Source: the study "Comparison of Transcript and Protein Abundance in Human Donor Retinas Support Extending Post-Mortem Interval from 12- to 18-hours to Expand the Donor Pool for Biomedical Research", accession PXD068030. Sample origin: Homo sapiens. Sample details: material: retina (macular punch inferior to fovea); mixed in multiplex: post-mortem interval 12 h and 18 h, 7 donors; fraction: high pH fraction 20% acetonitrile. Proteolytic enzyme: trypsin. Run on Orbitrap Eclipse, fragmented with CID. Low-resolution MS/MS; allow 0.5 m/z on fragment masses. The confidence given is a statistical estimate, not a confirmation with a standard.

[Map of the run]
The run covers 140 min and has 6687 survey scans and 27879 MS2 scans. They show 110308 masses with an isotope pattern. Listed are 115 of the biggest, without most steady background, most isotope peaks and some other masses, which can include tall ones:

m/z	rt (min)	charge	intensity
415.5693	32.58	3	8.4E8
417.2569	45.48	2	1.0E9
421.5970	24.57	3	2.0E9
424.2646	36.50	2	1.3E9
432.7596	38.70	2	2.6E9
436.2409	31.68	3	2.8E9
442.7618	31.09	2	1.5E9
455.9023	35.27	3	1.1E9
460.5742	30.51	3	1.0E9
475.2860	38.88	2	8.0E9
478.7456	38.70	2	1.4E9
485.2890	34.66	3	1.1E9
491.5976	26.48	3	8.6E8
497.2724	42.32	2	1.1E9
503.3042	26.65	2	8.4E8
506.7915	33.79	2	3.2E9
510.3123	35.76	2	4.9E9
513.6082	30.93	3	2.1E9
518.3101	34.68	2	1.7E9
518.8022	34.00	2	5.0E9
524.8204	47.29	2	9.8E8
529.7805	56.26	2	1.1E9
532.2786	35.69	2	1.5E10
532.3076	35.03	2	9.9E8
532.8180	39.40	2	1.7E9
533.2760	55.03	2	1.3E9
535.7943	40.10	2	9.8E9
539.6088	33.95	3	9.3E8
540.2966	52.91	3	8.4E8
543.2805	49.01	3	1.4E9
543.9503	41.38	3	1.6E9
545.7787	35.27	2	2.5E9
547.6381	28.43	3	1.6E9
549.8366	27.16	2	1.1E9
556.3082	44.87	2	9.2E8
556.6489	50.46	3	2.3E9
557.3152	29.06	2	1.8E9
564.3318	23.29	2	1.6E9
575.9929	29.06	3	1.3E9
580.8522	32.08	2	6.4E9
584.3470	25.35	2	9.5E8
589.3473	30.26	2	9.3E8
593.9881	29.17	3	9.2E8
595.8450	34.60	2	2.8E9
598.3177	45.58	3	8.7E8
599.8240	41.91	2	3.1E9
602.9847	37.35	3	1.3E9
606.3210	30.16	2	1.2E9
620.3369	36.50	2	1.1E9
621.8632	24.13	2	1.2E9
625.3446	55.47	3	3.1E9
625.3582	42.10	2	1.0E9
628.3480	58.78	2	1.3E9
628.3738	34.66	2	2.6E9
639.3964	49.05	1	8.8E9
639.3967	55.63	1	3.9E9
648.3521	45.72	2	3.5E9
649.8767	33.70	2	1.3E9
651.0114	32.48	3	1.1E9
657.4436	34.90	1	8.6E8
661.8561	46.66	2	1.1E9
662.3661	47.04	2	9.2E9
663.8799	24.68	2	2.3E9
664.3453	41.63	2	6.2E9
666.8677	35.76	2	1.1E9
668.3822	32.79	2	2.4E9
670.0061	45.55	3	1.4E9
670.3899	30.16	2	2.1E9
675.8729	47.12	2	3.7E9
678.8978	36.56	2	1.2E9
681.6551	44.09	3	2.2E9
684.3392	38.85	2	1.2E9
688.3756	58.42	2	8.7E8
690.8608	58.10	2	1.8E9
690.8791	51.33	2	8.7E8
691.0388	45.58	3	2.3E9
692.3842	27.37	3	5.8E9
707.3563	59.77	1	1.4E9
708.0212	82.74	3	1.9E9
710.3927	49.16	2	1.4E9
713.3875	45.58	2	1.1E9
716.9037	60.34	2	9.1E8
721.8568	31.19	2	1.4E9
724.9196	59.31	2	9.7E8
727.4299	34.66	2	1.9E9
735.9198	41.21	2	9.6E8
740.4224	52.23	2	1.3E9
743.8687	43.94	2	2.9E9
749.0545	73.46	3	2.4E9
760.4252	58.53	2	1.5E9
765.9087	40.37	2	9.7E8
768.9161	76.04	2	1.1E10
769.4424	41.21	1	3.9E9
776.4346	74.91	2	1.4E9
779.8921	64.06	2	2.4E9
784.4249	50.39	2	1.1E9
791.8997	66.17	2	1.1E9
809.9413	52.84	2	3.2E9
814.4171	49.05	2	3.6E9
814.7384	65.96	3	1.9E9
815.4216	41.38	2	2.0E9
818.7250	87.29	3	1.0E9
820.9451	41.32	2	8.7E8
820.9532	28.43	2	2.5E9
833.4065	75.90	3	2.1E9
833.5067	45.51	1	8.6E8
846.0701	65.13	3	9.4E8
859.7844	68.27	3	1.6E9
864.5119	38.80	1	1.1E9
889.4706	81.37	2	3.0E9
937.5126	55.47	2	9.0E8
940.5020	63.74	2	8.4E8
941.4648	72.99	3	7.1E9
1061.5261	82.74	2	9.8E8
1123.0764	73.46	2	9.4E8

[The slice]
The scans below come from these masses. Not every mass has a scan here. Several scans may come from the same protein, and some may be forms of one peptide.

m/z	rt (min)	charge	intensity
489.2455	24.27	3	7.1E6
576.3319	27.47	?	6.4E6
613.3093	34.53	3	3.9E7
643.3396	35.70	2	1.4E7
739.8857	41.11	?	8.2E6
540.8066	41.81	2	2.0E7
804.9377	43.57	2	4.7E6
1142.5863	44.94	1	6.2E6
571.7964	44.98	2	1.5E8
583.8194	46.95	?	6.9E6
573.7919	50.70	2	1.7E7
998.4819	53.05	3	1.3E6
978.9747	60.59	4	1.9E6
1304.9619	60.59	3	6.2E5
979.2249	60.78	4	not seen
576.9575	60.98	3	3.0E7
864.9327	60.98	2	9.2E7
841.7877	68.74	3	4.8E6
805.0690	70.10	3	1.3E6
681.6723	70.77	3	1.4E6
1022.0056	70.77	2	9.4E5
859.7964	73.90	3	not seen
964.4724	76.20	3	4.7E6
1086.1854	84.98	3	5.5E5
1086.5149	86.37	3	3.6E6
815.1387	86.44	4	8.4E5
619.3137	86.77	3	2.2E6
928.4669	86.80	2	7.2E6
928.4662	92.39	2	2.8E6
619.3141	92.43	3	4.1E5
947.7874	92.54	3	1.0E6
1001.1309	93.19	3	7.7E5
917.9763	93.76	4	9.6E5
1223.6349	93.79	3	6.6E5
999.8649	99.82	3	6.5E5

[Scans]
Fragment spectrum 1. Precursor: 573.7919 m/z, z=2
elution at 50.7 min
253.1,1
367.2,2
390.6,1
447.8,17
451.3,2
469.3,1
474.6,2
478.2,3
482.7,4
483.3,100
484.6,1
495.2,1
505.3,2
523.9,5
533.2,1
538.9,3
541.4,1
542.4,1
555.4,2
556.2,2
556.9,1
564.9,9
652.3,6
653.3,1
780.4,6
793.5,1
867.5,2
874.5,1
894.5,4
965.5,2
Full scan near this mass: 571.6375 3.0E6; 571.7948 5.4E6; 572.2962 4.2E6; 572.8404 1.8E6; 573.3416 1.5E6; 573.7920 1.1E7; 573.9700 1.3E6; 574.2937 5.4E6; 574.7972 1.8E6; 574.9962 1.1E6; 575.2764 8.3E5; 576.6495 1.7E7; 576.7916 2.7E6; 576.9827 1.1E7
Candidates, best first:
1) (+304.21)-EAFQNAY (strong, 90%)
Protein: Sodium/potassium-transporting ATPase subunit alpha-3 (ATP1A3, P13637) (or a close relative)
Peak identities: 253.1 = y2+; 367.2 = y3+; 478.2 = y4-NH3+; 564.9 = parent-H2O++; 652.3 = b3+; 653.3 = b3+ isotope; 780.4 = b4+; 894.5 = b5+; 965.5 = b6+

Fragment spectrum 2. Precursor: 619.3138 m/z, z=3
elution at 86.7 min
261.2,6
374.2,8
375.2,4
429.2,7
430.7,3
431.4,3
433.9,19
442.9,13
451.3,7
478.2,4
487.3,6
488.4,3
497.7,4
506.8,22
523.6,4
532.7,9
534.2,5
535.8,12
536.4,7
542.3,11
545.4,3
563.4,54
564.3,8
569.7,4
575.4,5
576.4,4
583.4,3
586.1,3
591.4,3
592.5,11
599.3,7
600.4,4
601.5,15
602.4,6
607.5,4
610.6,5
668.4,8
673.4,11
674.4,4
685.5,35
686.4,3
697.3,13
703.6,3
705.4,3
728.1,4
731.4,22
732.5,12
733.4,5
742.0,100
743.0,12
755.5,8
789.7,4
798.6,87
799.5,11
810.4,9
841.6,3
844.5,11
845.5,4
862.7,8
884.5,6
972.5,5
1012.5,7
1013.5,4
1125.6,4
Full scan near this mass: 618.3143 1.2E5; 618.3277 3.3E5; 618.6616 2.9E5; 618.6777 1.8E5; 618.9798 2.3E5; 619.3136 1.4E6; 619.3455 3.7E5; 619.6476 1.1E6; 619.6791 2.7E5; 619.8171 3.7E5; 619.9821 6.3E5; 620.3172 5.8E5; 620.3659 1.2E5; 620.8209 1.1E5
Candidates, best first:
1) (+304.21)-DFTSEQIDEILQN (strong, 90%)
Protein: Sodium/potassium-transporting ATPase subunit alpha-3 (ATP1A3, P13637)
Peak identities: 261.2 = y2+; 374.2 = y3+; 442.9 = b5++; 487.3 = y4+; 506.8 = b6++; 563.4 = b7++; 599.3 = y5-NH3+; 668.4 = b3+; 685.5 = b9++; 731.4 = y6+; 732.5 = y6+ isotope; 742.0 = b10++; 755.5 = b4+; 798.6 = b11++; 844.5 = y7+; 845.5 = y7+ isotope; 884.5 = b5+; 972.5 = y8+; 1012.5 = b6+; 1013.5 = b6+ isotope; 1125.6 = b7+

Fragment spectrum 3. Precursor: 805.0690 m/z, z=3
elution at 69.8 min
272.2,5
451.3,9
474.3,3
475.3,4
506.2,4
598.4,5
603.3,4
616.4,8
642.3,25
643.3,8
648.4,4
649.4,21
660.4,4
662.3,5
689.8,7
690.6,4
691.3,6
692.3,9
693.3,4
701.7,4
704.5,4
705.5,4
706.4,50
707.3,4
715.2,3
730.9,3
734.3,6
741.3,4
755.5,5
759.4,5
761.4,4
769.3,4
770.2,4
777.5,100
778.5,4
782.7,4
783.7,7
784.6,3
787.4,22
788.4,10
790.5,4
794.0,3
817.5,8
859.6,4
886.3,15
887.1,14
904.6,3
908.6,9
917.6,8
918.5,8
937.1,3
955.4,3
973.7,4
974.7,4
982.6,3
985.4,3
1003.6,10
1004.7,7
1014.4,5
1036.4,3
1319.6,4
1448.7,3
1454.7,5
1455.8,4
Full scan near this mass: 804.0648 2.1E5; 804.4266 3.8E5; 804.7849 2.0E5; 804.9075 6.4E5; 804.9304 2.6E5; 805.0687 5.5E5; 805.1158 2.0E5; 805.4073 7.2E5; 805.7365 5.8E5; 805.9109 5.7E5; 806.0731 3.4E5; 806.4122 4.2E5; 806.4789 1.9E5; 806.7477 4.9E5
Candidates, best first:
1) (+304.21)-AVTQISVDLM(+15.99)DDYPASDPR (very strong, 99%)
Protein: Nuclear pore complex protein Nup133 (NUP133, Q8WUM0)
Peak identities: 272.2 = y2+; 474.3 = y4+; 475.3 = b2+; 616.4 = b9++; 642.3 = y6+; 643.3 = y6+ isotope; 648.4 = y11++; 704.5 = b4+; 755.5 = y13++; 787.4 = y7-H2O+; 788.4 = y7-H2O+ isotope; 817.5 = b5+; 886.3 = b13++ or b6-H2O+; 904.6 = b6+; 1003.6 = b7+; 1004.7 = b7+ isotope

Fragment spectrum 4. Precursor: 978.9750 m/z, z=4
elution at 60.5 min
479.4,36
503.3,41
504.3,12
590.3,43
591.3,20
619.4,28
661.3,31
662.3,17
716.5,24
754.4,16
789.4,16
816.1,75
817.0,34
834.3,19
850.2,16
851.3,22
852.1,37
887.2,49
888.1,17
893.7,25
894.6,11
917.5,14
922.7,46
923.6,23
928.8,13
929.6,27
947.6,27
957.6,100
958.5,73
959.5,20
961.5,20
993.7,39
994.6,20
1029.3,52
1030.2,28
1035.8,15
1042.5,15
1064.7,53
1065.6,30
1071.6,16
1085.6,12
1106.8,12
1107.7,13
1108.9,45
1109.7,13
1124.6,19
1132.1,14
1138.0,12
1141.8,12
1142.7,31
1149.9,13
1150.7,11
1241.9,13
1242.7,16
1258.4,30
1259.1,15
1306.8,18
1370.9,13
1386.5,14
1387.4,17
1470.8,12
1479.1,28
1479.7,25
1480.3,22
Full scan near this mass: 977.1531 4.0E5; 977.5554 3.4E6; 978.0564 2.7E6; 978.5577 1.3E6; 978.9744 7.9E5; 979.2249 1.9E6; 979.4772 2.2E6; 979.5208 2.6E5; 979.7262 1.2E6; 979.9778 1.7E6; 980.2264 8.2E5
Candidates, best first:
1) (+304.21)-ASQYYQEQEQAAAAAAAASTQAQQGQPAQASPSSGR (strong, 90%)
Protein: Ubiquitin carboxyl-terminal hydrolase MINDY-2 (MINDY2, Q8NBR6)
Peak identities: 479.4 = y10++; 503.3 = y5+; 504.3 = y5+ isotope; 590.3 = y6+; 661.3 = y7+; 662.3 = y7+ isotope; 754.4 = b4+; 789.4 = y8+; 893.7 = y18++; 917.5 = b5+; 928.8 = y19++; 957.6 = y10+; 958.5 = y10+ isotope; 1035.8 = y22++; 1064.7 = b18++; 1085.6 = y11+; 1106.8 = y24++; 1124.6 = y12-H2O+; 1142.7 = y12+; 1241.9 = y27++; 1258.4 = b22++; 1386.5 = b24++; 1479.1 = b26++

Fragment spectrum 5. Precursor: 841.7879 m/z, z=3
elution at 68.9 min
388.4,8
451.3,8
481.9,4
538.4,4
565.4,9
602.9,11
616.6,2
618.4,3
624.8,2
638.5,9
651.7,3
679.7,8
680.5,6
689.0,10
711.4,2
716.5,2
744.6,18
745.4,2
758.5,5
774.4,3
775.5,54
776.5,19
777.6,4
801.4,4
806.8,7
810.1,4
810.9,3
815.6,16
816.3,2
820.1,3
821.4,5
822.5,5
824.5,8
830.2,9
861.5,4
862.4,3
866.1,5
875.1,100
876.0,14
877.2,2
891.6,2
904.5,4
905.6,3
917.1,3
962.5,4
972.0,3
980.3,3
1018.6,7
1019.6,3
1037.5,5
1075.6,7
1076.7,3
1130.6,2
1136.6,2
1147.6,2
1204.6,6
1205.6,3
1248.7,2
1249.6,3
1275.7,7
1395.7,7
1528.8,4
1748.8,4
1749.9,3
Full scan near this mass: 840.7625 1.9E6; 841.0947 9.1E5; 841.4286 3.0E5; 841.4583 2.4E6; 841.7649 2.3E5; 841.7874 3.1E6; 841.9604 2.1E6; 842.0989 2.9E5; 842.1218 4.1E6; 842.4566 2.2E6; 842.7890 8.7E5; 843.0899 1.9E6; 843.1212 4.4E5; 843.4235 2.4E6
Candidates, best first:
1) (+304.21)-EAISDAALEATENEPLNK(+304.21) (very strong, 99%)
Protein: Zinc finger protein 638 (ZNF638, Q14966)
Peak identities: 388.4 = y4++; 451.3 = y1+; 565.4 = y2+; 602.9 = b9++; 618.4 = b3+; 638.5 = b10++; 679.7 = b11-H2O++; 689.0 = b11++; 744.6 = b12-H2O++; 758.5 = y4-NH3+; 775.5 = y4+; 776.5 = y4+ isotope; 801.4 = b13-H2O++; 875.1 = b14++; 891.6 = b6+; 904.5 = y5+; 905.6 = y5+ isotope; 962.5 = b7+; 980.3 = b16++; 1018.6 = y6+; 1019.6 = y6+ isotope; 1075.6 = b8+; 1076.7 = b8+ isotope; 1130.6 = y7-NH3+; 1147.6 = y7+; 1204.6 = b9+; 1205.6 = b9+ isotope; 1248.7 = y8+; 1275.7 = b10+; 1748.8 = b14+; 1749.9 = b14+ isotope

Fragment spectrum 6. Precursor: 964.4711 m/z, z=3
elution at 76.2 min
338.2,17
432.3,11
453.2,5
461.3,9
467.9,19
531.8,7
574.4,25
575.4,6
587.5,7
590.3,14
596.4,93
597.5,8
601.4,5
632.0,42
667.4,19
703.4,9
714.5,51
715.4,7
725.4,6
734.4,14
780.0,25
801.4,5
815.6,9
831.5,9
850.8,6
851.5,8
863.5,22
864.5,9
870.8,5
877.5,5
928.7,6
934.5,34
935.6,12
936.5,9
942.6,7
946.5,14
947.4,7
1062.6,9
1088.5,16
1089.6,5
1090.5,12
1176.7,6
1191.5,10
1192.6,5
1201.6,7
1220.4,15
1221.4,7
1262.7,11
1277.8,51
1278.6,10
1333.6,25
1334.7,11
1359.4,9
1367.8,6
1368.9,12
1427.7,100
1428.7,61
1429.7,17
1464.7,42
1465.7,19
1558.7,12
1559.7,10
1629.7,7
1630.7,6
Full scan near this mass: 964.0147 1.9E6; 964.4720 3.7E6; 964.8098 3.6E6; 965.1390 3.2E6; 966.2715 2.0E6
Candidates, best first:
1) (+304.21)-GVLC(+57.02)EAQEAAMPEIQEQIHDYR (very strong, 99%)
Protein: Rho guanine nucleotide exchange factor 11 (ARHGEF11, O15085)
Peak identities: 338.2 = y2+; 432.3 = b5++; 453.2 = y3+; 461.3 = b2+; 467.9 = b6++; 531.8 = b7++; 574.4 = b3+; 575.4 = b3+ isotope; 590.3 = y4+; 596.4 = b8++; 601.4 = y9++; 632.0 = b9++; 667.4 = b10++; 703.4 = y5+; 714.5 = y11++; 734.4 = b4+; 780.0 = y12++; 815.6 = y13++; 831.5 = y6+; 863.5 = b5+; 864.5 = b5+ isotope; 934.5 = b6+; 935.6 = b6+ isotope; 1062.6 = b7+; 1088.5 = y8+; 1089.6 = y8+ isotope; 1191.5 = b8+; 1192.6 = b8+ isotope; 1201.6 = y9+; 1220.4 = b19++; 1262.7 = b9+; 1277.8 = b20++; 1333.6 = b10+; 1334.7 = b10+ isotope; 1359.4 = b21++; 1427.7 = y11+; 1428.7 = y11+ isotope; 1464.7 = b11+; 1465.7 = b11+ isotope; 1558.7 = y12+; 1559.7 = y12+ isotope; 1629.7 = y13+; 1630.7 = y13+ isotope

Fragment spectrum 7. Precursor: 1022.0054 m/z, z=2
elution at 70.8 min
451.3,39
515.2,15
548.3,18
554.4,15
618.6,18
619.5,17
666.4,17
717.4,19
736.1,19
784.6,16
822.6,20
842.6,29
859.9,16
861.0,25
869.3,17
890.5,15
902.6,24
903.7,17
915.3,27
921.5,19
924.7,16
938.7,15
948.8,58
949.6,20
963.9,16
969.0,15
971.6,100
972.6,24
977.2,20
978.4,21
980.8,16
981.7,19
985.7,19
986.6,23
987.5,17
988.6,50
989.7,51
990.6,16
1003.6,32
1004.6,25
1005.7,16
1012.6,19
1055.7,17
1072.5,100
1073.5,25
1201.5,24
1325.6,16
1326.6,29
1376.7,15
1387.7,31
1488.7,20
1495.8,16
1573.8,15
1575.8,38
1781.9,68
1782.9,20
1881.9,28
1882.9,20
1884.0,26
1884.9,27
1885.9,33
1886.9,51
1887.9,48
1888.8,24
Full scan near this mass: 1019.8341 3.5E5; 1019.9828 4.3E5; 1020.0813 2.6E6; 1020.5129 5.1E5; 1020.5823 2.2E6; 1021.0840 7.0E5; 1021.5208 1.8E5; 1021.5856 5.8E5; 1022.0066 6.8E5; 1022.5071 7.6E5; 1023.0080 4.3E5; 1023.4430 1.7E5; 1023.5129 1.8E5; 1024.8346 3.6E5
Candidates, best first:
1) (+304.21)-YSTWEPEENILDSR (very strong, 99%)
Protein: Chromobox protein homolog 6 (CBX6, O95503)
Peak identities: 717.4 = y6+; 842.6 = b4+; 971.6 = b5+; 972.6 = b5+ isotope; 1072.5 = y9+; 1073.5 = y9+ isotope; 1201.5 = y10+; 1326.6 = b8+; 1387.7 = y11+; 1488.7 = y12+; 1575.8 = y13+; 1781.9 = b12+; 1782.9 = b12+ isotope

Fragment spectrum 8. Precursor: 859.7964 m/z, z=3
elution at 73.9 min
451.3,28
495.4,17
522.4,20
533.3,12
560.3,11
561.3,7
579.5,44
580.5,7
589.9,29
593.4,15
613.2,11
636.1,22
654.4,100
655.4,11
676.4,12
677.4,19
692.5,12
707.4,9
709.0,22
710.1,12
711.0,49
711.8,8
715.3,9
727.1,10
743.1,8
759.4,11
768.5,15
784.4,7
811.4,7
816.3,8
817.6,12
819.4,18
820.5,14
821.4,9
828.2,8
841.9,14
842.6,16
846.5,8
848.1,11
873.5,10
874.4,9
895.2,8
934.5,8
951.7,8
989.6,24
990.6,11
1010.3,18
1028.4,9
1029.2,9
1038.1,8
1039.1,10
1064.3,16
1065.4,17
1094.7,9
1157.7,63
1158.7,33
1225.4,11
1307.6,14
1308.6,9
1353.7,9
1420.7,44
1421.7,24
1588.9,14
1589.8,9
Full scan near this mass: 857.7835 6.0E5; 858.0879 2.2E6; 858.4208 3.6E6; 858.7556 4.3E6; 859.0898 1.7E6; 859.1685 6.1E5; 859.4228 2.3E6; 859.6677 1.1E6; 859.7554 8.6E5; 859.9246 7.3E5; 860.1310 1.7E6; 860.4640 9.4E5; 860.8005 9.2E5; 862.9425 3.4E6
Candidates, best first:
1) (+304.21)-QQDEEMLELPAPAEVAAK(+304.21) (very strong, 99%)
Protein: DNA mismatch repair protein Mlh1 (MLH1, P40692)
Peak identities: 451.3 = y1+; 495.4 = y7++; 522.4 = y2+; 533.3 = a2+; 561.3 = b2+; 579.5 = y9++; 593.4 = y3+; 636.1 = y10++; 654.4 = b8++; 676.4 = b3+; 692.5 = y4+; 711.0 = b9++; 759.4 = b10++; 934.5 = b5+; 951.7 = y15++; 989.6 = y7+; 990.6 = y7+ isotope; 1028.4 = b16++; 1064.3 = b17++ or y17-H2O++; 1065.4 = b6+; 1157.7 = y9+; 1158.7 = y9+ isotope; 1307.6 = b8+; 1308.6 = b8+ isotope; 1420.7 = b9+; 1421.7 = b9+ isotope; 1588.9 = b11+; 1589.8 = b11+ isotope

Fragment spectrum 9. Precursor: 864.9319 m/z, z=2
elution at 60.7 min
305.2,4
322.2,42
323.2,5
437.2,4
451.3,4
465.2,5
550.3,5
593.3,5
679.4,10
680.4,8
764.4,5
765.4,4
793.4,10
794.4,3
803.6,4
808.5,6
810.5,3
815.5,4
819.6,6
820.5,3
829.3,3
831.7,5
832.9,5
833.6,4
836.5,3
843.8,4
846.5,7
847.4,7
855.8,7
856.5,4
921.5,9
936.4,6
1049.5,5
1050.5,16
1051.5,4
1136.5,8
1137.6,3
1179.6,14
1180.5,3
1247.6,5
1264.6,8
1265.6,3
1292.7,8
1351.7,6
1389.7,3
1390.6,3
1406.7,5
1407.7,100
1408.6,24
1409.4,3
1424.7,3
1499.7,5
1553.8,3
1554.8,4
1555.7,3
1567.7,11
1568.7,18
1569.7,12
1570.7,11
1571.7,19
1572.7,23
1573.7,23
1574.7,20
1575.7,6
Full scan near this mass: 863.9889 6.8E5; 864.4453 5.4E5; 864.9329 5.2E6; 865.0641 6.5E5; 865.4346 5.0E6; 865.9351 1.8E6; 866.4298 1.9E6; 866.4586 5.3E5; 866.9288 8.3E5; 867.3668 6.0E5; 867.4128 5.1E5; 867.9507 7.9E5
Candidates, best first:
1) (+304.21)-C(+57.02)QSLQEELDFR (very strong, 99%)
Protein: Lamin-B2 (LMNB2, Q03252)
Peak identities: 305.2 = y2-NH3+; 322.2 = y2+; 465.2 = b1+; 550.3 = y4+; 593.3 = b2+; 679.4 = y5+; 680.4 = b3+; 793.4 = b4+; 794.4 = b4+ isotope; 808.5 = y6+; 921.5 = b5+; 936.4 = y7+; 1049.5 = y8+; 1050.5 = b6+; 1051.5 = b6+ isotope; 1136.5 = y9+; 1137.6 = y9+ isotope; 1179.6 = b7+; 1180.5 = b7+ isotope; 1247.6 = y10-NH3+; 1264.6 = y10+; 1265.6 = y10+ isotope; 1292.7 = b8+; 1389.7 = b9-H2O+; 1407.7 = b9+; 1408.6 = b9+ isotope; 1554.8 = b10+; 1555.7 = b10+ isotope

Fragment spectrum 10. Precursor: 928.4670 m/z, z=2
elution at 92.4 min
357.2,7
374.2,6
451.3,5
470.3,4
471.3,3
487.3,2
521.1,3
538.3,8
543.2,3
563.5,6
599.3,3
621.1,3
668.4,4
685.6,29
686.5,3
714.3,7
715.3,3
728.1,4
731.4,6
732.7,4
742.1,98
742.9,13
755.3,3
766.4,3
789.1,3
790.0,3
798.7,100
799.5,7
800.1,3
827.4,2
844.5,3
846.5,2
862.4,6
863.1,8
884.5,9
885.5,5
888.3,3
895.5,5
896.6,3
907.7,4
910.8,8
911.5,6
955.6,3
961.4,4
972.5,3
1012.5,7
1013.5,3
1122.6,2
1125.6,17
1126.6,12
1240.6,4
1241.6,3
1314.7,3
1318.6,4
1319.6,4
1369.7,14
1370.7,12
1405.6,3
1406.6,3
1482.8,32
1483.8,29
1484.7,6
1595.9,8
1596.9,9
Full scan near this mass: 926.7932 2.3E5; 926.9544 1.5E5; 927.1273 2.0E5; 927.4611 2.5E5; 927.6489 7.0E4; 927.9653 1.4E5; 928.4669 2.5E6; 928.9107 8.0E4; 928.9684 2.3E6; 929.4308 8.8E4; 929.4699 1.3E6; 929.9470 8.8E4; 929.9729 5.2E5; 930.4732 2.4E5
Same neutral mass as scan 2, in a different charge state, but 6 min later. The peaks in common include scan 2's b5+, b6+, b7+, y3+, y4+, y6+, y7+ and y8+.
Candidates, best first:
1) (+304.21)-DFTSEQIDEILQN (very strong, 99%)
Protein: Sodium/potassium-transporting ATPase subunit alpha-3 (ATP1A3, P13637)
Peak identities: 357.2 = y3-NH3+; 374.2 = y3+; 470.3 = y4-NH3+; 487.3 = y4+; 599.3 = y5-NH3+; 668.4 = b3+; 714.3 = y6-NH3+; 715.3 = y6-NH3+ isotope; 731.4 = y6+; 755.3 = b4+; 827.4 = y7-NH3+; 844.5 = y7+; 884.5 = b5+; 885.5 = b5+ isotope; 955.6 = y8-NH3+; 972.5 = y8+; 1012.5 = b6+; 1013.5 = b6+ isotope; 1125.6 = b7+; 1126.6 = b7+ isotope; 1240.6 = b8+; 1241.6 = b8+ isotope; 1369.7 = b9+; 1370.7 = b9+ isotope; 1482.8 = b10+; 1483.8 = b10+ isotope; 1595.9 = b11+; 1596.9 = b11+ isotope

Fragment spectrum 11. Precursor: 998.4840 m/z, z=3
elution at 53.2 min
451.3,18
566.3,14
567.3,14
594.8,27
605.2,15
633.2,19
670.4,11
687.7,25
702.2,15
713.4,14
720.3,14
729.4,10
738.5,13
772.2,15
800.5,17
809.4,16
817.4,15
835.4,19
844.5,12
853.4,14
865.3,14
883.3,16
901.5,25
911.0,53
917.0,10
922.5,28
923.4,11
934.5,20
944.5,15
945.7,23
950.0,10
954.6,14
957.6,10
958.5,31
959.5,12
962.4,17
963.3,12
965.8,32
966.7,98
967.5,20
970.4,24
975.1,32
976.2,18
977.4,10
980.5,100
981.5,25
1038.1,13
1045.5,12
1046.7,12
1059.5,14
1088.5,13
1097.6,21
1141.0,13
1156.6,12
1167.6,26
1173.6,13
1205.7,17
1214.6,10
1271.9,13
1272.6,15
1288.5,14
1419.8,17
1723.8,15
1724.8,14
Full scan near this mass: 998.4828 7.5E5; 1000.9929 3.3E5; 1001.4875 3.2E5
Candidates, best first:
1) (+304.21)-FDNQIHEADTTEDQSGTSFDK(+304.21) (very strong, 99%)
Protein: Sodium/potassium-transporting ATPase subunit alpha-3 (ATP1A3, P13637)
Peak identities: 451.3 = y1+ or y5++; 566.3 = y2+; 567.3 = b2+; 594.8 = b7++; 713.4 = y3+; 729.4 = b10-H2O++ or y17+++; 738.5 = b10++; 800.5 = y4+; 809.4 = b4+; 844.5 = b12-H2O++; 853.4 = b12++; 901.5 = y5+; 911.0 = b13++; 922.5 = b5+; 923.4 = b5+ isotope; 958.5 = y6+; 959.5 = y6+ isotope; 975.1 = b14++; 1038.1 = b16-H2O++; 1045.5 = y7+; 1059.5 = b6+; 1088.5 = b17-H2O++; 1097.6 = b17++; 1141.0 = b18++; 1156.6 = y8-NH3+; 1173.6 = y8+; 1271.9 = y20++ or b20++; 1288.5 = y9+

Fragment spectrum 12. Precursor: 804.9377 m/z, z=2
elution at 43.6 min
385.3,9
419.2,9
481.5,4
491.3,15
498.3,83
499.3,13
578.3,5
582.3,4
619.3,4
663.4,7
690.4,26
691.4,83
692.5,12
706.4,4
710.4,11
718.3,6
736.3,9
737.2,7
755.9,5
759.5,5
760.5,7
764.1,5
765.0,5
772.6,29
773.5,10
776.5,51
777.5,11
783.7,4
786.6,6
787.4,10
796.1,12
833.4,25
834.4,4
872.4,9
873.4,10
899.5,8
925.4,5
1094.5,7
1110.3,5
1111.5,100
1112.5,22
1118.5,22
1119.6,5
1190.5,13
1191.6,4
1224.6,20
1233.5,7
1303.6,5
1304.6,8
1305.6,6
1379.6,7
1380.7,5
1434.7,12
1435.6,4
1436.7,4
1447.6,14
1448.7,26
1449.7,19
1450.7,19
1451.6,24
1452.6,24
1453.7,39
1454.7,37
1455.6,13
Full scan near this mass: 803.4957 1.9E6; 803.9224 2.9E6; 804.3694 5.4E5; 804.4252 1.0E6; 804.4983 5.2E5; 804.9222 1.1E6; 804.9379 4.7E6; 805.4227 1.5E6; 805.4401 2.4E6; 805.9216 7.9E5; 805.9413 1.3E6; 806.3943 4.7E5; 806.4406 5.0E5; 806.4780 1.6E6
Candidates, best first:
1) (+304.21)-NYQSQADIPIR (very strong, 99%)
Protein: Zinc finger protein 638 (ZNF638, Q14966)
Peak identities: 385.3 = y3+; 419.2 = b1+; 498.3 = y4+; 499.3 = y4+ isotope; 582.3 = b2+; 710.4 = b3+; 796.1 = parent-H2O++; 899.5 = y8+; 925.4 = b5+; 1094.5 = b7-NH3+; 1111.5 = b7+; 1112.5 = b7+ isotope; 1190.5 = y10+; 1191.6 = y10+ isotope; 1224.6 = b8+; 1303.6 = b9-H2O+; 1304.6 = b9-NH3+; 1305.6 = b9-NH3+ isotope; 1434.7 = b10+; 1435.6 = b10+ isotope

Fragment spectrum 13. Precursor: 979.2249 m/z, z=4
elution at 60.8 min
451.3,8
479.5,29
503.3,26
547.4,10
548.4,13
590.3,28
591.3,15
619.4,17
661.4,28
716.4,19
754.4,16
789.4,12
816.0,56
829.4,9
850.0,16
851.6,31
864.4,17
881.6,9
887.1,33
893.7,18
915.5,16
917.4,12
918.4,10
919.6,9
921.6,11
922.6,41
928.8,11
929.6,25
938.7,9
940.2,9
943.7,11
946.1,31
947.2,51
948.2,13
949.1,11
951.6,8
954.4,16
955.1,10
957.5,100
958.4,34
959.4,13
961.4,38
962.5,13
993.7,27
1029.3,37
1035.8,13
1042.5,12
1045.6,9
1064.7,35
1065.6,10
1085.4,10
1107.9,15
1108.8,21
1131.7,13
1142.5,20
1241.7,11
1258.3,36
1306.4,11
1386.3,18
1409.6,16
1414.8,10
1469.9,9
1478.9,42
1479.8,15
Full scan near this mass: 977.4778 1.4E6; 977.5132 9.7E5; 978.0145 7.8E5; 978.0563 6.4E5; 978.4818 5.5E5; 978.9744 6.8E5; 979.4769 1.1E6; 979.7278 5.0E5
Candidates, best first:
1) (+304.21)-ASQYYQEQEQAAAAAAAASTQAQQGQPAQASPSSGR isolated at M+1 (very strong, 99%)
Protein: Ubiquitin carboxyl-terminal hydrolase MINDY-2 (MINDY2, Q8NBR6)
Peak identities: 503.3 = y5+; 590.3 = y6+; 661.4 = y7+; 754.4 = b4+; 789.4 = y8+; 816.0 = b11++; 850.0 = y17++; 851.6 = b12++; 887.1 = b13++; 893.7 = y18++; 917.4 = b5+; 922.6 = b14++; 957.5 = y10+; 958.4 = y10+ isotope; 1035.8 = y22++; 1045.6 = b6+; 1064.7 = b18++; 1085.4 = y11+; 1142.5 = y12+; 1241.7 = y27++; 1258.3 = b22++; 1306.4 = y28++; 1386.3 = b24++; 1414.8 = b25++; 1469.9 = b26-H2O++ or y15+; 1478.9 = b26++

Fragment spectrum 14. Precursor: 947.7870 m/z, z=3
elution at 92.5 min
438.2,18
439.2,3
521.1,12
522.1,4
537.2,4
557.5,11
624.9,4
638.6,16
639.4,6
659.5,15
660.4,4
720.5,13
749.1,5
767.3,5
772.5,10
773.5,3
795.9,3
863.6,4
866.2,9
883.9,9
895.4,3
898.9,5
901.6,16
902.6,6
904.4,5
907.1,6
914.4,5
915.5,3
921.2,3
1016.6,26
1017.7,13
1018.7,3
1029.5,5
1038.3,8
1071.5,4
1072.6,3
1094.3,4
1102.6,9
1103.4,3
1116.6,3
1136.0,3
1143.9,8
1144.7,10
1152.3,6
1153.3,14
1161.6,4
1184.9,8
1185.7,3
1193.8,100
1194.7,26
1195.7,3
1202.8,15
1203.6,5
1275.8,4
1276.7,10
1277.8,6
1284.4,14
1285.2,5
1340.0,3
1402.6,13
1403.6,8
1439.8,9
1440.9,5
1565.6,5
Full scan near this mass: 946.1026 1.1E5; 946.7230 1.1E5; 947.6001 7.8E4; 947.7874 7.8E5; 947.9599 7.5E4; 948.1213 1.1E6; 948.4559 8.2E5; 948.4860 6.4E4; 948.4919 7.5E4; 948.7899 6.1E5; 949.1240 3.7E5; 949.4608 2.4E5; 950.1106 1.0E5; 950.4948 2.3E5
Candidates, best first:
1) (+304.21)-QLIIEDPYYGNDSDFETVYQQ (very strong, 99%)
Protein: Low molecular weight phosphotyrosine protein phosphatase (ACP1, P24666)
Peak identities: 438.2 = y3+; 439.2 = y3+ isotope; 537.2 = y4+; 557.5 = b7++; 659.5 = b3+; 660.4 = b3+ isotope; 720.5 = b9++; 749.1 = b10++; 767.3 = y6+; 772.5 = b4+; 773.5 = b4+ isotope; 863.6 = b12++; 901.6 = b5+; 902.6 = b5+ isotope; 907.1 = b13++; 914.4 = y7+; 915.5 = y7+ isotope; 1016.6 = b6+; 1017.7 = b6+ isotope; 1029.5 = y8+; 1102.6 = b16++; 1116.6 = y9+; 1153.3 = b17++; 1193.8 = b18-H2O++; 1202.8 = b18++; 1276.7 = b8+; 1277.8 = b8+ isotope; 1284.4 = b19++; 1402.6 = y12+; 1403.6 = y12+ isotope; 1439.8 = b9+; 1440.9 = b9+ isotope; 1565.6 = y13+

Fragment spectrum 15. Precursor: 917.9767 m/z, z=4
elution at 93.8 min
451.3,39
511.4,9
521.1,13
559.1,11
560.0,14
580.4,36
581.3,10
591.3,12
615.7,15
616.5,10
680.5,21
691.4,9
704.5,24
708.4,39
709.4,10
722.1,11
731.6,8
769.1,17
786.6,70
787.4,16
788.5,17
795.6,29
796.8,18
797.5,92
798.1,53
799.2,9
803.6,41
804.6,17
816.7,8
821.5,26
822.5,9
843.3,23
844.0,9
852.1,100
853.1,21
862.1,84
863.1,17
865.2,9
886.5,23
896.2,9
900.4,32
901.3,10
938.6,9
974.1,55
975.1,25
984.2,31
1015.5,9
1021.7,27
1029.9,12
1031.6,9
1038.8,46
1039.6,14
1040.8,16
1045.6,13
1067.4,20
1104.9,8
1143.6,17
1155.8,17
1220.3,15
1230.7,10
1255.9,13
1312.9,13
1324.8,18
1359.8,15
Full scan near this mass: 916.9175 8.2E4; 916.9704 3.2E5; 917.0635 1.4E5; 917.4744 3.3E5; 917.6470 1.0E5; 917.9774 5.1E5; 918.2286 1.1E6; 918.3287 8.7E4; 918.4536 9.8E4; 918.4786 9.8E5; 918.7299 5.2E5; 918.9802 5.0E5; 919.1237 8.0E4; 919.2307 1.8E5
Candidates, best first:
1) (+304.21)-SQAIVNQNAETELMLEGDDDAVSLLQEK(+304.21) (very strong, 99%)
Protein: Neurobeachin (NBEA, Q8NFP9)
Peak identities: 451.3 = y1+; 511.4 = y6++; 580.4 = y2+; 581.3 = y2+ isotope; 591.3 = b3+; 691.4 = y3-NH3+; 704.5 = b4+; 708.4 = y3+; 709.4 = y3+ isotope; 769.1 = y11++; 797.5 = y12++; 803.6 = b5+; 804.6 = b5+ isotope; 821.5 = y4+; 822.5 = y4+ isotope; 852.1 = b13++; 862.1 = y13++; 974.1 = b15++; 984.2 = y15++; 1021.7 = y6+; 1038.8 = b16++; 1040.8 = y16++; 1045.6 = b7+; 1067.4 = b17++; 1155.8 = y18++; 1220.3 = y19++; 1230.7 = b9+; 1255.9 = y20++; 1312.9 = y21++; 1324.8 = b22++; 1359.8 = b10+

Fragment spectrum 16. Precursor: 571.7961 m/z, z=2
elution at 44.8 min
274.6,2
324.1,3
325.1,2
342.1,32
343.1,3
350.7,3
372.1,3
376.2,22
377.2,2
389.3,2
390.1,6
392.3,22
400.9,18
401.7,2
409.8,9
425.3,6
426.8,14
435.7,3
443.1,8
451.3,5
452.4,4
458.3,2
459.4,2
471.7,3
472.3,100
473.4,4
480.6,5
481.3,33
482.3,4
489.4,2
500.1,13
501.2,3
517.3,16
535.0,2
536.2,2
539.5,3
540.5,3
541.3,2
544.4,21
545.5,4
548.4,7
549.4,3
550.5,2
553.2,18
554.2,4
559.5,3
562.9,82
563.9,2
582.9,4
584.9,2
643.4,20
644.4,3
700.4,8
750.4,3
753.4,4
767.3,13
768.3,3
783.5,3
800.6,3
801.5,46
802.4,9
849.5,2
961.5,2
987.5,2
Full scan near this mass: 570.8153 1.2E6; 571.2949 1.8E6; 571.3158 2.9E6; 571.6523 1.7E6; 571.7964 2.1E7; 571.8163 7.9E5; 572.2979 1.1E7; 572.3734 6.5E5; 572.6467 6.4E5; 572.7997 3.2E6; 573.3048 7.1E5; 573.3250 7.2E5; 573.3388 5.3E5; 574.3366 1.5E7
Candidates, best first:
1) (+304.21)-APVAGTC(+57.02)Y (very strong, 99%)
Protein: Phosphatidylethanolamine-binding protein 1 (PEBP1, P30086)
Peak identities: 324.1 = y2-H2O+; 342.1 = y2+; 376.2 = b1+; 377.2 = b1+ isotope; 443.1 = y3+; 500.1 = y4+; 501.2 = y4+ isotope; 544.4 = a3+; 553.2 = y5-H2O+; 562.9 = parent-H2O++; 643.4 = b4+; 644.4 = b4+ isotope; 700.4 = b5+; 767.3 = y7+; 768.3 = y7+ isotope; 783.5 = b6-H2O+; 801.5 = b6+; 802.4 = b6+ isotope; 961.5 = b7+

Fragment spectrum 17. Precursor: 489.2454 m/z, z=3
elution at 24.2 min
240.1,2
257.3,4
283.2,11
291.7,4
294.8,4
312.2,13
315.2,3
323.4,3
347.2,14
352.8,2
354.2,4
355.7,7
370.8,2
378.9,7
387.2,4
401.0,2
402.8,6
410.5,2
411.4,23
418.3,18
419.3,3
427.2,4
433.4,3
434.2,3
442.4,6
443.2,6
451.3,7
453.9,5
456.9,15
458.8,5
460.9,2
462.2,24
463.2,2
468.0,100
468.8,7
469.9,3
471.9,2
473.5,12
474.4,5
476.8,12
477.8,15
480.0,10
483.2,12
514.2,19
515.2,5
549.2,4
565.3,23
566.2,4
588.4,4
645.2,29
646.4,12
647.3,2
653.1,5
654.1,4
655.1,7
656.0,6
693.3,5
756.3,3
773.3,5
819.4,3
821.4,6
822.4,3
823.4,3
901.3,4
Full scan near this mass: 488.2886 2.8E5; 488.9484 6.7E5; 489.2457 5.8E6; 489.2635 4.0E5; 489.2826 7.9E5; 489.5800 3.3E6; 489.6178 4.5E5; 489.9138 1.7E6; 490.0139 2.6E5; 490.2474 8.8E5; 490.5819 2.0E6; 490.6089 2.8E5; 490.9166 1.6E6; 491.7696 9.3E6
Candidates, best first:
1) (+304.21)-IM(+15.99)QQMSDHR (very strong, 99%)
Protein: N(G),N(G)-dimethylarginine dimethylaminohydrolase 1 (DDAH1, O94760)
Peak identities: 283.2 = b2++; 312.2 = y2+; 347.2 = b3++; 387.2 = y6++; 411.4 = b4++; 418.3 = b1+; 419.3 = b1+ isotope; 427.2 = y3+; 468.0 = b5-H2O++; 476.8 = b5++; 514.2 = y4+; 515.2 = y4+ isotope; 565.3 = b2+; 566.2 = b2+ isotope; 645.2 = y5+; 693.3 = b3+; 773.3 = y6+; 821.4 = b4+; 822.4 = b4+ isotope; 901.3 = y7+

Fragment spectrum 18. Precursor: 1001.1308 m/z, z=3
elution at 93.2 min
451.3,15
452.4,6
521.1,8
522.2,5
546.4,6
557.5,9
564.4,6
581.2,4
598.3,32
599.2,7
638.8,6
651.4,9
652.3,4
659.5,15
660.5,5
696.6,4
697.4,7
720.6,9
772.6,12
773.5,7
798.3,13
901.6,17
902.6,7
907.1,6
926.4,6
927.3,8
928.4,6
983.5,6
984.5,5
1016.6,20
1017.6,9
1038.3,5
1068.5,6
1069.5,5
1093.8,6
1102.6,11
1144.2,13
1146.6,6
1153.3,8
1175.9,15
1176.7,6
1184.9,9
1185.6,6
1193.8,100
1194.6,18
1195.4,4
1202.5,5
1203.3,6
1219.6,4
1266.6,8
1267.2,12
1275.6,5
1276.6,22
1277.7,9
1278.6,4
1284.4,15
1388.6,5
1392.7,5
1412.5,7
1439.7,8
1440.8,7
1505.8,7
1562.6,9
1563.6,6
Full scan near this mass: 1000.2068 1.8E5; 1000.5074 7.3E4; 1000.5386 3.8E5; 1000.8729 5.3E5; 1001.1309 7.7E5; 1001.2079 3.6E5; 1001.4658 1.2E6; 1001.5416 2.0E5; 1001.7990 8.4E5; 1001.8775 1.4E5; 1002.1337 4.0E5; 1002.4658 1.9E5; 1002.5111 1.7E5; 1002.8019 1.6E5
Compared with scan 14, this peptide measures about 160.03 Da heavier. Shared peaks include that scan's b7++, b9+, b9++, b13++, b16++, b17++, b18++ and b19++. Shifted by that mass: scan 14's y3+ to 598.3 (y4+ here), y4+ to 697.4 (y5+ here), y6+ to 927.3 (y7+ here), y9+ to 1276.6 (y10+ here), y12+ to 1562.6 (y13+ here).
Candidates, best first:
1) (+304.21)-QLIIEDPYYGNDSDFETVYQQC(+57.02) (very strong, 98%)
Protein: Low molecular weight phosphotyrosine protein phosphatase (ACP1, P24666)
Peak identities: 451.3 = b5++; 546.4 = b2+; 557.5 = b7++; 581.2 = y4-NH3+; 598.3 = y4+; 599.2 = y4+ isotope; 659.5 = b3+; 660.5 = b3+ isotope; 697.4 = y5+; 720.6 = b9++; 772.6 = b4+; 773.5 = b4+ isotope; 798.3 = y6+; 901.6 = b5+; 902.6 = b5+ isotope; 907.1 = b13++; 927.3 = y7+; 928.4 = y7+ isotope; 1016.6 = b6+; 1017.6 = b6+ isotope; 1102.6 = b16++; 1144.2 = b17-H2O++; 1153.3 = b17++; 1193.8 = b18-H2O++; 1202.5 = b18++; 1276.6 = y10+; 1277.7 = y10+ isotope; 1284.4 = b19++; 1439.7 = b9+; 1440.8 = b9+ isotope; 1562.6 = y13+; 1563.6 = y13+ isotope

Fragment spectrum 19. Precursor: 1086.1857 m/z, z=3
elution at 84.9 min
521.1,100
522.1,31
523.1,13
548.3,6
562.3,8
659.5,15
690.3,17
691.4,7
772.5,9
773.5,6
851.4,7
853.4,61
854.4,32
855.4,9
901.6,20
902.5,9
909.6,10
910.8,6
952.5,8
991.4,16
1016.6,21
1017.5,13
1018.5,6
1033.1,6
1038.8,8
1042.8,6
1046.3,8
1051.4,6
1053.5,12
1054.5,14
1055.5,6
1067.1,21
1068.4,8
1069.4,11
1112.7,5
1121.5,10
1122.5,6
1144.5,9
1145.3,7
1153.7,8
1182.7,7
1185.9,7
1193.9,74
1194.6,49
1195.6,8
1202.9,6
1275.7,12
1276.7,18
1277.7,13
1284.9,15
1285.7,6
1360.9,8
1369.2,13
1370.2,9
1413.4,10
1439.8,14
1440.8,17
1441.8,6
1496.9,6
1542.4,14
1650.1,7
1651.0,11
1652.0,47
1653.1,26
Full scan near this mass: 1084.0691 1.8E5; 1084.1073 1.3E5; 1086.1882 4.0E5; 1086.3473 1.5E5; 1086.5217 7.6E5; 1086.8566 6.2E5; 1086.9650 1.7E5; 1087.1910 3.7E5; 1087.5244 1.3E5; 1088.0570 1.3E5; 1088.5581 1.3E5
Relative to scan 18, the neutral mass is about 255.16 Da heavier. The peaks in common include scan 18's b3+, b4+, b5+, b6+ and b9+. Moved by the same mass: scan 18's y4+ to 853.4 (y6+ here), y5+ to 952.5 (y7+ here), y6+ to 1053.5 (y8+ here), y7+ to 1182.7 (y9+ here).
Candidates, best first:
1) (+304.21)-QLIIEDPYYGNDSDFETVYQQC(+57.02)VR (very strong, 99%)
Protein: Low molecular weight phosphotyrosine protein phosphatase (ACP1, P24666)
Peak identities: 562.3 = y4+; 659.5 = b3+; 690.3 = y5+; 691.4 = y5+ isotope; 772.5 = b4+; 853.4 = y6+; 854.4 = y6+ isotope; 901.6 = b5+; 902.5 = b5+ isotope; 909.6 = y15++; 952.5 = y7+; 991.4 = y16++; 1016.6 = b6+; 1017.5 = b6+ isotope; 1053.5 = y8+; 1182.7 = y9+; 1193.9 = b18-H2O++; 1276.7 = b8+; 1277.7 = b8+ isotope; 1439.8 = b9+; 1496.9 = b10+

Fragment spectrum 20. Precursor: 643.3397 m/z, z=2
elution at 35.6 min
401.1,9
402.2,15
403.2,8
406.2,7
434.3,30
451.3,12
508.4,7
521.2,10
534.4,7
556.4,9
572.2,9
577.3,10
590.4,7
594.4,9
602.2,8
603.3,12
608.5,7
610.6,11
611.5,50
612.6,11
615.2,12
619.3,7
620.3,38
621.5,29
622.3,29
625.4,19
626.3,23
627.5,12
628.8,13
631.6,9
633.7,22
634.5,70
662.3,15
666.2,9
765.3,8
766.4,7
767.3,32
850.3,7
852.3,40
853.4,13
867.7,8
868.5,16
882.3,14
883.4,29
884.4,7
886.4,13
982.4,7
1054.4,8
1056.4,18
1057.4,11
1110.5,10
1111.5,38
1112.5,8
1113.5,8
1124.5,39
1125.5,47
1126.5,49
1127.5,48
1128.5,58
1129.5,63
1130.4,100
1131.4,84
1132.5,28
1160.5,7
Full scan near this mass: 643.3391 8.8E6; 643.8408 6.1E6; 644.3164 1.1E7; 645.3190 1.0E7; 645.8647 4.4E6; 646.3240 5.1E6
Candidates, best first:
1) (+304.21)-ESVFTNER (very strong, 99%)
Protein: 18S rRNA (guanine-N(7))-methyltransferase (BUD23, O43709)
Peak identities: 406.2 = a1+; 434.3 = b1+; 521.2 = b2+; 602.2 = b3-H2O+; 620.3 = b3+; 634.5 = parent-H2O++; 666.2 = y5+; 765.3 = y6+; 767.3 = b4+; 850.3 = b5-H2O+; 852.3 = y7+; 853.4 = y7+ isotope; 868.5 = b5+; 982.4 = b6+; 1111.5 = b7+; 1112.5 = b7+ isotope

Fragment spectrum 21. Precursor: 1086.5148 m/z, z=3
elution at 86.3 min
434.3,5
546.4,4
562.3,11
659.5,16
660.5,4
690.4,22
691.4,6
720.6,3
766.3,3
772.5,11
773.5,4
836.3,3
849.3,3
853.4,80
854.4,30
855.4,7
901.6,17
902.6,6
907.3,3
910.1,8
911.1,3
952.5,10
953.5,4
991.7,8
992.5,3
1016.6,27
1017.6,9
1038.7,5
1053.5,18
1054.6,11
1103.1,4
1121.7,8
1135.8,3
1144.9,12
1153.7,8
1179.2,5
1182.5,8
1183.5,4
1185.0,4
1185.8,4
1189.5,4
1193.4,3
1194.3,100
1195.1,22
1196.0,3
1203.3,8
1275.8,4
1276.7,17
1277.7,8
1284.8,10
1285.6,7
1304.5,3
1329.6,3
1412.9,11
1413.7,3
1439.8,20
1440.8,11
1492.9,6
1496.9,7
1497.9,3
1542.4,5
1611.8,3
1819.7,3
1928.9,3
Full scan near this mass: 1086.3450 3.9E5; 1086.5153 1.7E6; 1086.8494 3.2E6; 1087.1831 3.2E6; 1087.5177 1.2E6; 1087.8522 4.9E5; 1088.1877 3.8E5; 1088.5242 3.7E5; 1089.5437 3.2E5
Compared with scan 19, the neutral mass is about 0.99 Da heavier. Recurring here: that scan's b10+, y4+, y5+, y6+, y7+, y8+, y9+ and y16++.
Candidates, best first:
1) (+304.21)-QLIIEDPYYGN(+0.98)DSDFETVYQQC(+57.02)VR (strong, 90%)
Protein: Low molecular weight phosphotyrosine protein phosphatase (ACP1, P24666)
Peak identities: 434.3 = y3+; 546.4 = b2+; 562.3 = y4+; 659.5 = b3+; 660.5 = b3+ isotope; 690.4 = y5+; 691.4 = y5+ isotope; 766.3 = y12++; 772.5 = b4+; 773.5 = b4+ isotope; 836.3 = y6-NH3+; 853.4 = y6+; 854.4 = y6+ isotope; 901.6 = b5+; 902.6 = b5+ isotope; 910.1 = y15++; 952.5 = y7+; 953.5 = y7+ isotope; 991.7 = y16++; 1016.6 = b6+; 1017.6 = b6+ isotope; 1038.7 = b15++; 1053.5 = y8+; 1054.6 = y8+ isotope; 1103.1 = b16++; 1121.7 = y18++; 1153.7 = b17++; 1179.2 = y19++; 1182.5 = y9+; 1183.5 = y9+ isotope; 1194.3 = b18-H2O++; 1203.3 = b18++; 1275.8 = b19-H2O++; 1276.7 = b8+; 1277.7 = b8+ isotope; 1284.8 = b19++; 1329.6 = y10+; 1412.9 = b21++; 1439.8 = b9+; 1440.8 = b9+ isotope; 1492.9 = b22++; 1496.9 = b10+; 1497.9 = b10+ isotope; 1542.4 = b23++; 1611.8 = b11+; 1928.9 = b14+

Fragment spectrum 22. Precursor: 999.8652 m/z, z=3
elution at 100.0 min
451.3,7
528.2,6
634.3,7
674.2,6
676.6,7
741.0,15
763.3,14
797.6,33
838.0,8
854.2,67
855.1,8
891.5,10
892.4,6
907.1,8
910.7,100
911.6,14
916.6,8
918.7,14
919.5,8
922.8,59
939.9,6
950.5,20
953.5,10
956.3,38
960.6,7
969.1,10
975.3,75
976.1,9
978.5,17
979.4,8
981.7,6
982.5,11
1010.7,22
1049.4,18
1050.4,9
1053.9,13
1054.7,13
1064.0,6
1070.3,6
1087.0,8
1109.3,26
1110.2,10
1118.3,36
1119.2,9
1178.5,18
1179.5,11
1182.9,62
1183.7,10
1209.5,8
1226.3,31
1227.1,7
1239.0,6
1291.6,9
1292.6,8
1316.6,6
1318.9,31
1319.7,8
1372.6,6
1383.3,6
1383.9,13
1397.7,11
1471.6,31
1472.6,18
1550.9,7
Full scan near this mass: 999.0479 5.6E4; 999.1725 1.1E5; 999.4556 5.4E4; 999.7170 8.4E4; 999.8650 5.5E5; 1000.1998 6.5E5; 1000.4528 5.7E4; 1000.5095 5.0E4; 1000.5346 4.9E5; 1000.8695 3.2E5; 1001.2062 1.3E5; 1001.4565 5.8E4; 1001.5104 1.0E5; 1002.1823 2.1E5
Candidates, best first:
1) (+304.21)-NEK(+304.21)ELEELLLEASQESGQETL (very strong, 99%)
Protein: Protein phosphatase 1 regulatory subunit 37 (PPP1R37, O75864)
Peak identities: 634.3 = y6+; 676.6 = b6++; 741.0 = b7++; 763.3 = y7+; 797.6 = b8++; 854.2 = b9++; 891.5 = y8+; 892.4 = y8+ isotope; 910.7 = b10++; 975.3 = b11++; 978.5 = y9+; 979.4 = y9+ isotope; 1010.7 = b12++; 1049.4 = y10+; 1050.4 = y10+ isotope; 1053.9 = b13++; 1109.3 = b14-H2O++; 1118.3 = b14++; 1178.5 = y11+; 1179.5 = y11+ isotope; 1182.9 = b15++; 1226.3 = b16++; 1291.6 = y12+; 1292.6 = y12+ isotope; 1318.9 = b18++; 1383.3 = b19++

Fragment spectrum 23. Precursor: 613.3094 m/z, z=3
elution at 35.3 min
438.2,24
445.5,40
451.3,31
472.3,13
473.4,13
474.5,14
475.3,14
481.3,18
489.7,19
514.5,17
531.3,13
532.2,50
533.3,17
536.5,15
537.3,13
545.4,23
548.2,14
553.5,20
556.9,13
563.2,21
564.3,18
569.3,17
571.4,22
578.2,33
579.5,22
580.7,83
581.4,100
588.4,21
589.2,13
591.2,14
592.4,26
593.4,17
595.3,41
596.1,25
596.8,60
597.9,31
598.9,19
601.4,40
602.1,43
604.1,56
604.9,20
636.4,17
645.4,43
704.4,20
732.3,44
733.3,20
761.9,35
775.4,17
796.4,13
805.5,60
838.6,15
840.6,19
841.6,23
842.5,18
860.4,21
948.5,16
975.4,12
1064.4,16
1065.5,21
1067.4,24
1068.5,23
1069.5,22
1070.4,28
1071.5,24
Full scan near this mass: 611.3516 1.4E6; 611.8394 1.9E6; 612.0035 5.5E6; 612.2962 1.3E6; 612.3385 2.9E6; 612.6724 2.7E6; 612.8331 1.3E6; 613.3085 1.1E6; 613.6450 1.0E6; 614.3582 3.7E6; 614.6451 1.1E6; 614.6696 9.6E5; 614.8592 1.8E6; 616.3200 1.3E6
Candidates, best first:
1) NNSDK(+304.21)DQSLGNWR (very strong, 99%)
Protein: Lamin-B2 (LMNB2, Q03252)
Peak identities: 475.3 = y3+; 489.7 = b6++; 532.2 = y4+; 533.3 = y4+ isotope; 645.4 = y5+; 704.4 = y9++; 732.3 = y6+; 733.3 = y6+ isotope; 761.9 = y10++; 805.5 = y11++; 860.4 = y7+; 975.4 = y8+

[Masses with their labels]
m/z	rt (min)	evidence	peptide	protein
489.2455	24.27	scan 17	(+304.21)-IM(+15.99)QQMSDHR	DDAH1
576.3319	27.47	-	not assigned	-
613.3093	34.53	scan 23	NNSDK(+304.21)DQSLGNWR	LMNB2
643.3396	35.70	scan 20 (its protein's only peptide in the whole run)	(+304.21)-ESVFTNER	BUD23 (rests on one peptide)
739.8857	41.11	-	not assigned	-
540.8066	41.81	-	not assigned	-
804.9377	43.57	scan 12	(+304.21)-NYQSQADIPIR	ZNF638
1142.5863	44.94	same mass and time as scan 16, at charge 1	(+304.21)-APVAGTC(+57.02)Y	PEBP1
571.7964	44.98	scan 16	(+304.21)-APVAGTC(+57.02)Y	PEBP1
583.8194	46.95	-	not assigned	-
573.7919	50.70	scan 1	(+304.21)-EAFQNAY	ATP1A3 (or a close relative)
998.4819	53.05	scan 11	(+304.21)-FDNQIHEADTTEDQSGTSFDK(+304.21)	ATP1A3
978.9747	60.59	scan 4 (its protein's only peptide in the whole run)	(+304.21)-ASQYYQEQEQAAAAAAAASTQAQQGQPAQASPSSGR	MINDY2 (rests on one peptide)
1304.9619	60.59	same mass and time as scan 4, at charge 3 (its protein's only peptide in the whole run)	(+304.21)-ASQYYQEQEQAAAAAAAASTQAQQGQPAQASPSSGR	MINDY2 (rests on one peptide)
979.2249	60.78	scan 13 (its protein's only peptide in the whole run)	(+304.21)-ASQYYQEQEQAAAAAAAASTQAQQGQPAQASPSSGR isolated at M+1	MINDY2 (rests on one peptide)
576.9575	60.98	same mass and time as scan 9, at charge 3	(+304.21)-C(+57.02)QSLQEELDFR	LMNB2
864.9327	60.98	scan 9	(+304.21)-C(+57.02)QSLQEELDFR	LMNB2
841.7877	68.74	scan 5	(+304.21)-EAISDAALEATENEPLNK(+304.21)	ZNF638
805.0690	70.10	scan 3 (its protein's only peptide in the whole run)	(+304.21)-AVTQISVDLM(+15.99)DDYPASDPR	NUP133 (rests on one peptide)
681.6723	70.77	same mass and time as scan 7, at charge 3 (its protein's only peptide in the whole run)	(+304.21)-YSTWEPEENILDSR	CBX6 (rests on one peptide)
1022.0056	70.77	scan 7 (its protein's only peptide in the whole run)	(+304.21)-YSTWEPEENILDSR	CBX6 (rests on one peptide)
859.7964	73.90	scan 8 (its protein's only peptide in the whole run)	(+304.21)-QQDEEMLELPAPAEVAAK(+304.21)	MLH1 (rests on one peptide)
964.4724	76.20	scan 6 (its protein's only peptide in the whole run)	(+304.21)-GVLC(+57.02)EAQEAAMPEIQEQIHDYR	ARHGEF11 (rests on one peptide)
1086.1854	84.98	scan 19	(+304.21)-QLIIEDPYYGNDSDFETVYQQC(+57.02)VR	ACP1
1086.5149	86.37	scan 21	(+304.21)-QLIIEDPYYGN(+0.98)DSDFETVYQQC(+57.02)VR	ACP1
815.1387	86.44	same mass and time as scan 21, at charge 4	(+304.21)-QLIIEDPYYGN(+0.98)DSDFETVYQQC(+57.02)VR	ACP1
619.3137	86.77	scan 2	(+304.21)-DFTSEQIDEILQN	ATP1A3
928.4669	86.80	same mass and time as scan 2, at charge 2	(+304.21)-DFTSEQIDEILQN	ATP1A3
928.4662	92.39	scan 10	(+304.21)-DFTSEQIDEILQN	ATP1A3
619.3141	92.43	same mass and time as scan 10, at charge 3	(+304.21)-DFTSEQIDEILQN	ATP1A3
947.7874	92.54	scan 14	(+304.21)-QLIIEDPYYGNDSDFETVYQQ	ACP1
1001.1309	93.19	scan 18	(+304.21)-QLIIEDPYYGNDSDFETVYQQC(+57.02)	ACP1
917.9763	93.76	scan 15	(+304.21)-SQAIVNQNAETELMLEGDDDAVSLLQEK(+304.21)	NBEA
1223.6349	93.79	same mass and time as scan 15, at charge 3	(+304.21)-SQAIVNQNAETELMLEGDDDAVSLLQEK(+304.21)	NBEA
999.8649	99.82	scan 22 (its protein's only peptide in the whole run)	(+304.21)-NEK(+304.21)ELEELLLEASQESGQETL	PPP1R37 (rests on one peptide)

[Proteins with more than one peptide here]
- Scans 1, 2, 10 and 11: 3 peptides of Sodium/potassium-transporting ATPase subunit alpha-3 (ATP1A3, P13637). These scans cover residues 383-403, 526-532 and 662-674 of its 1013 residues. 1 of the peptides could also come from a close relative.
- Scans 5 and 12: 2 peptides of Zinc finger protein 638 (ZNF638, Q14966). These scans cover residues 372-382 and 882-899 of its 1978 residues.
- Scans 9 and 23: 2 peptides of Lamin-B2 (LMNB2, Q03252). These scans cover residues 212-222 and 490-502 of its 620 residues.
- Scans 14, 18, 19 and 21: 3 peptides of Low molecular weight phosphotyrosine protein phosphatase (ACP1, P24666). These scans cover residues 125-148 of its 158 residues.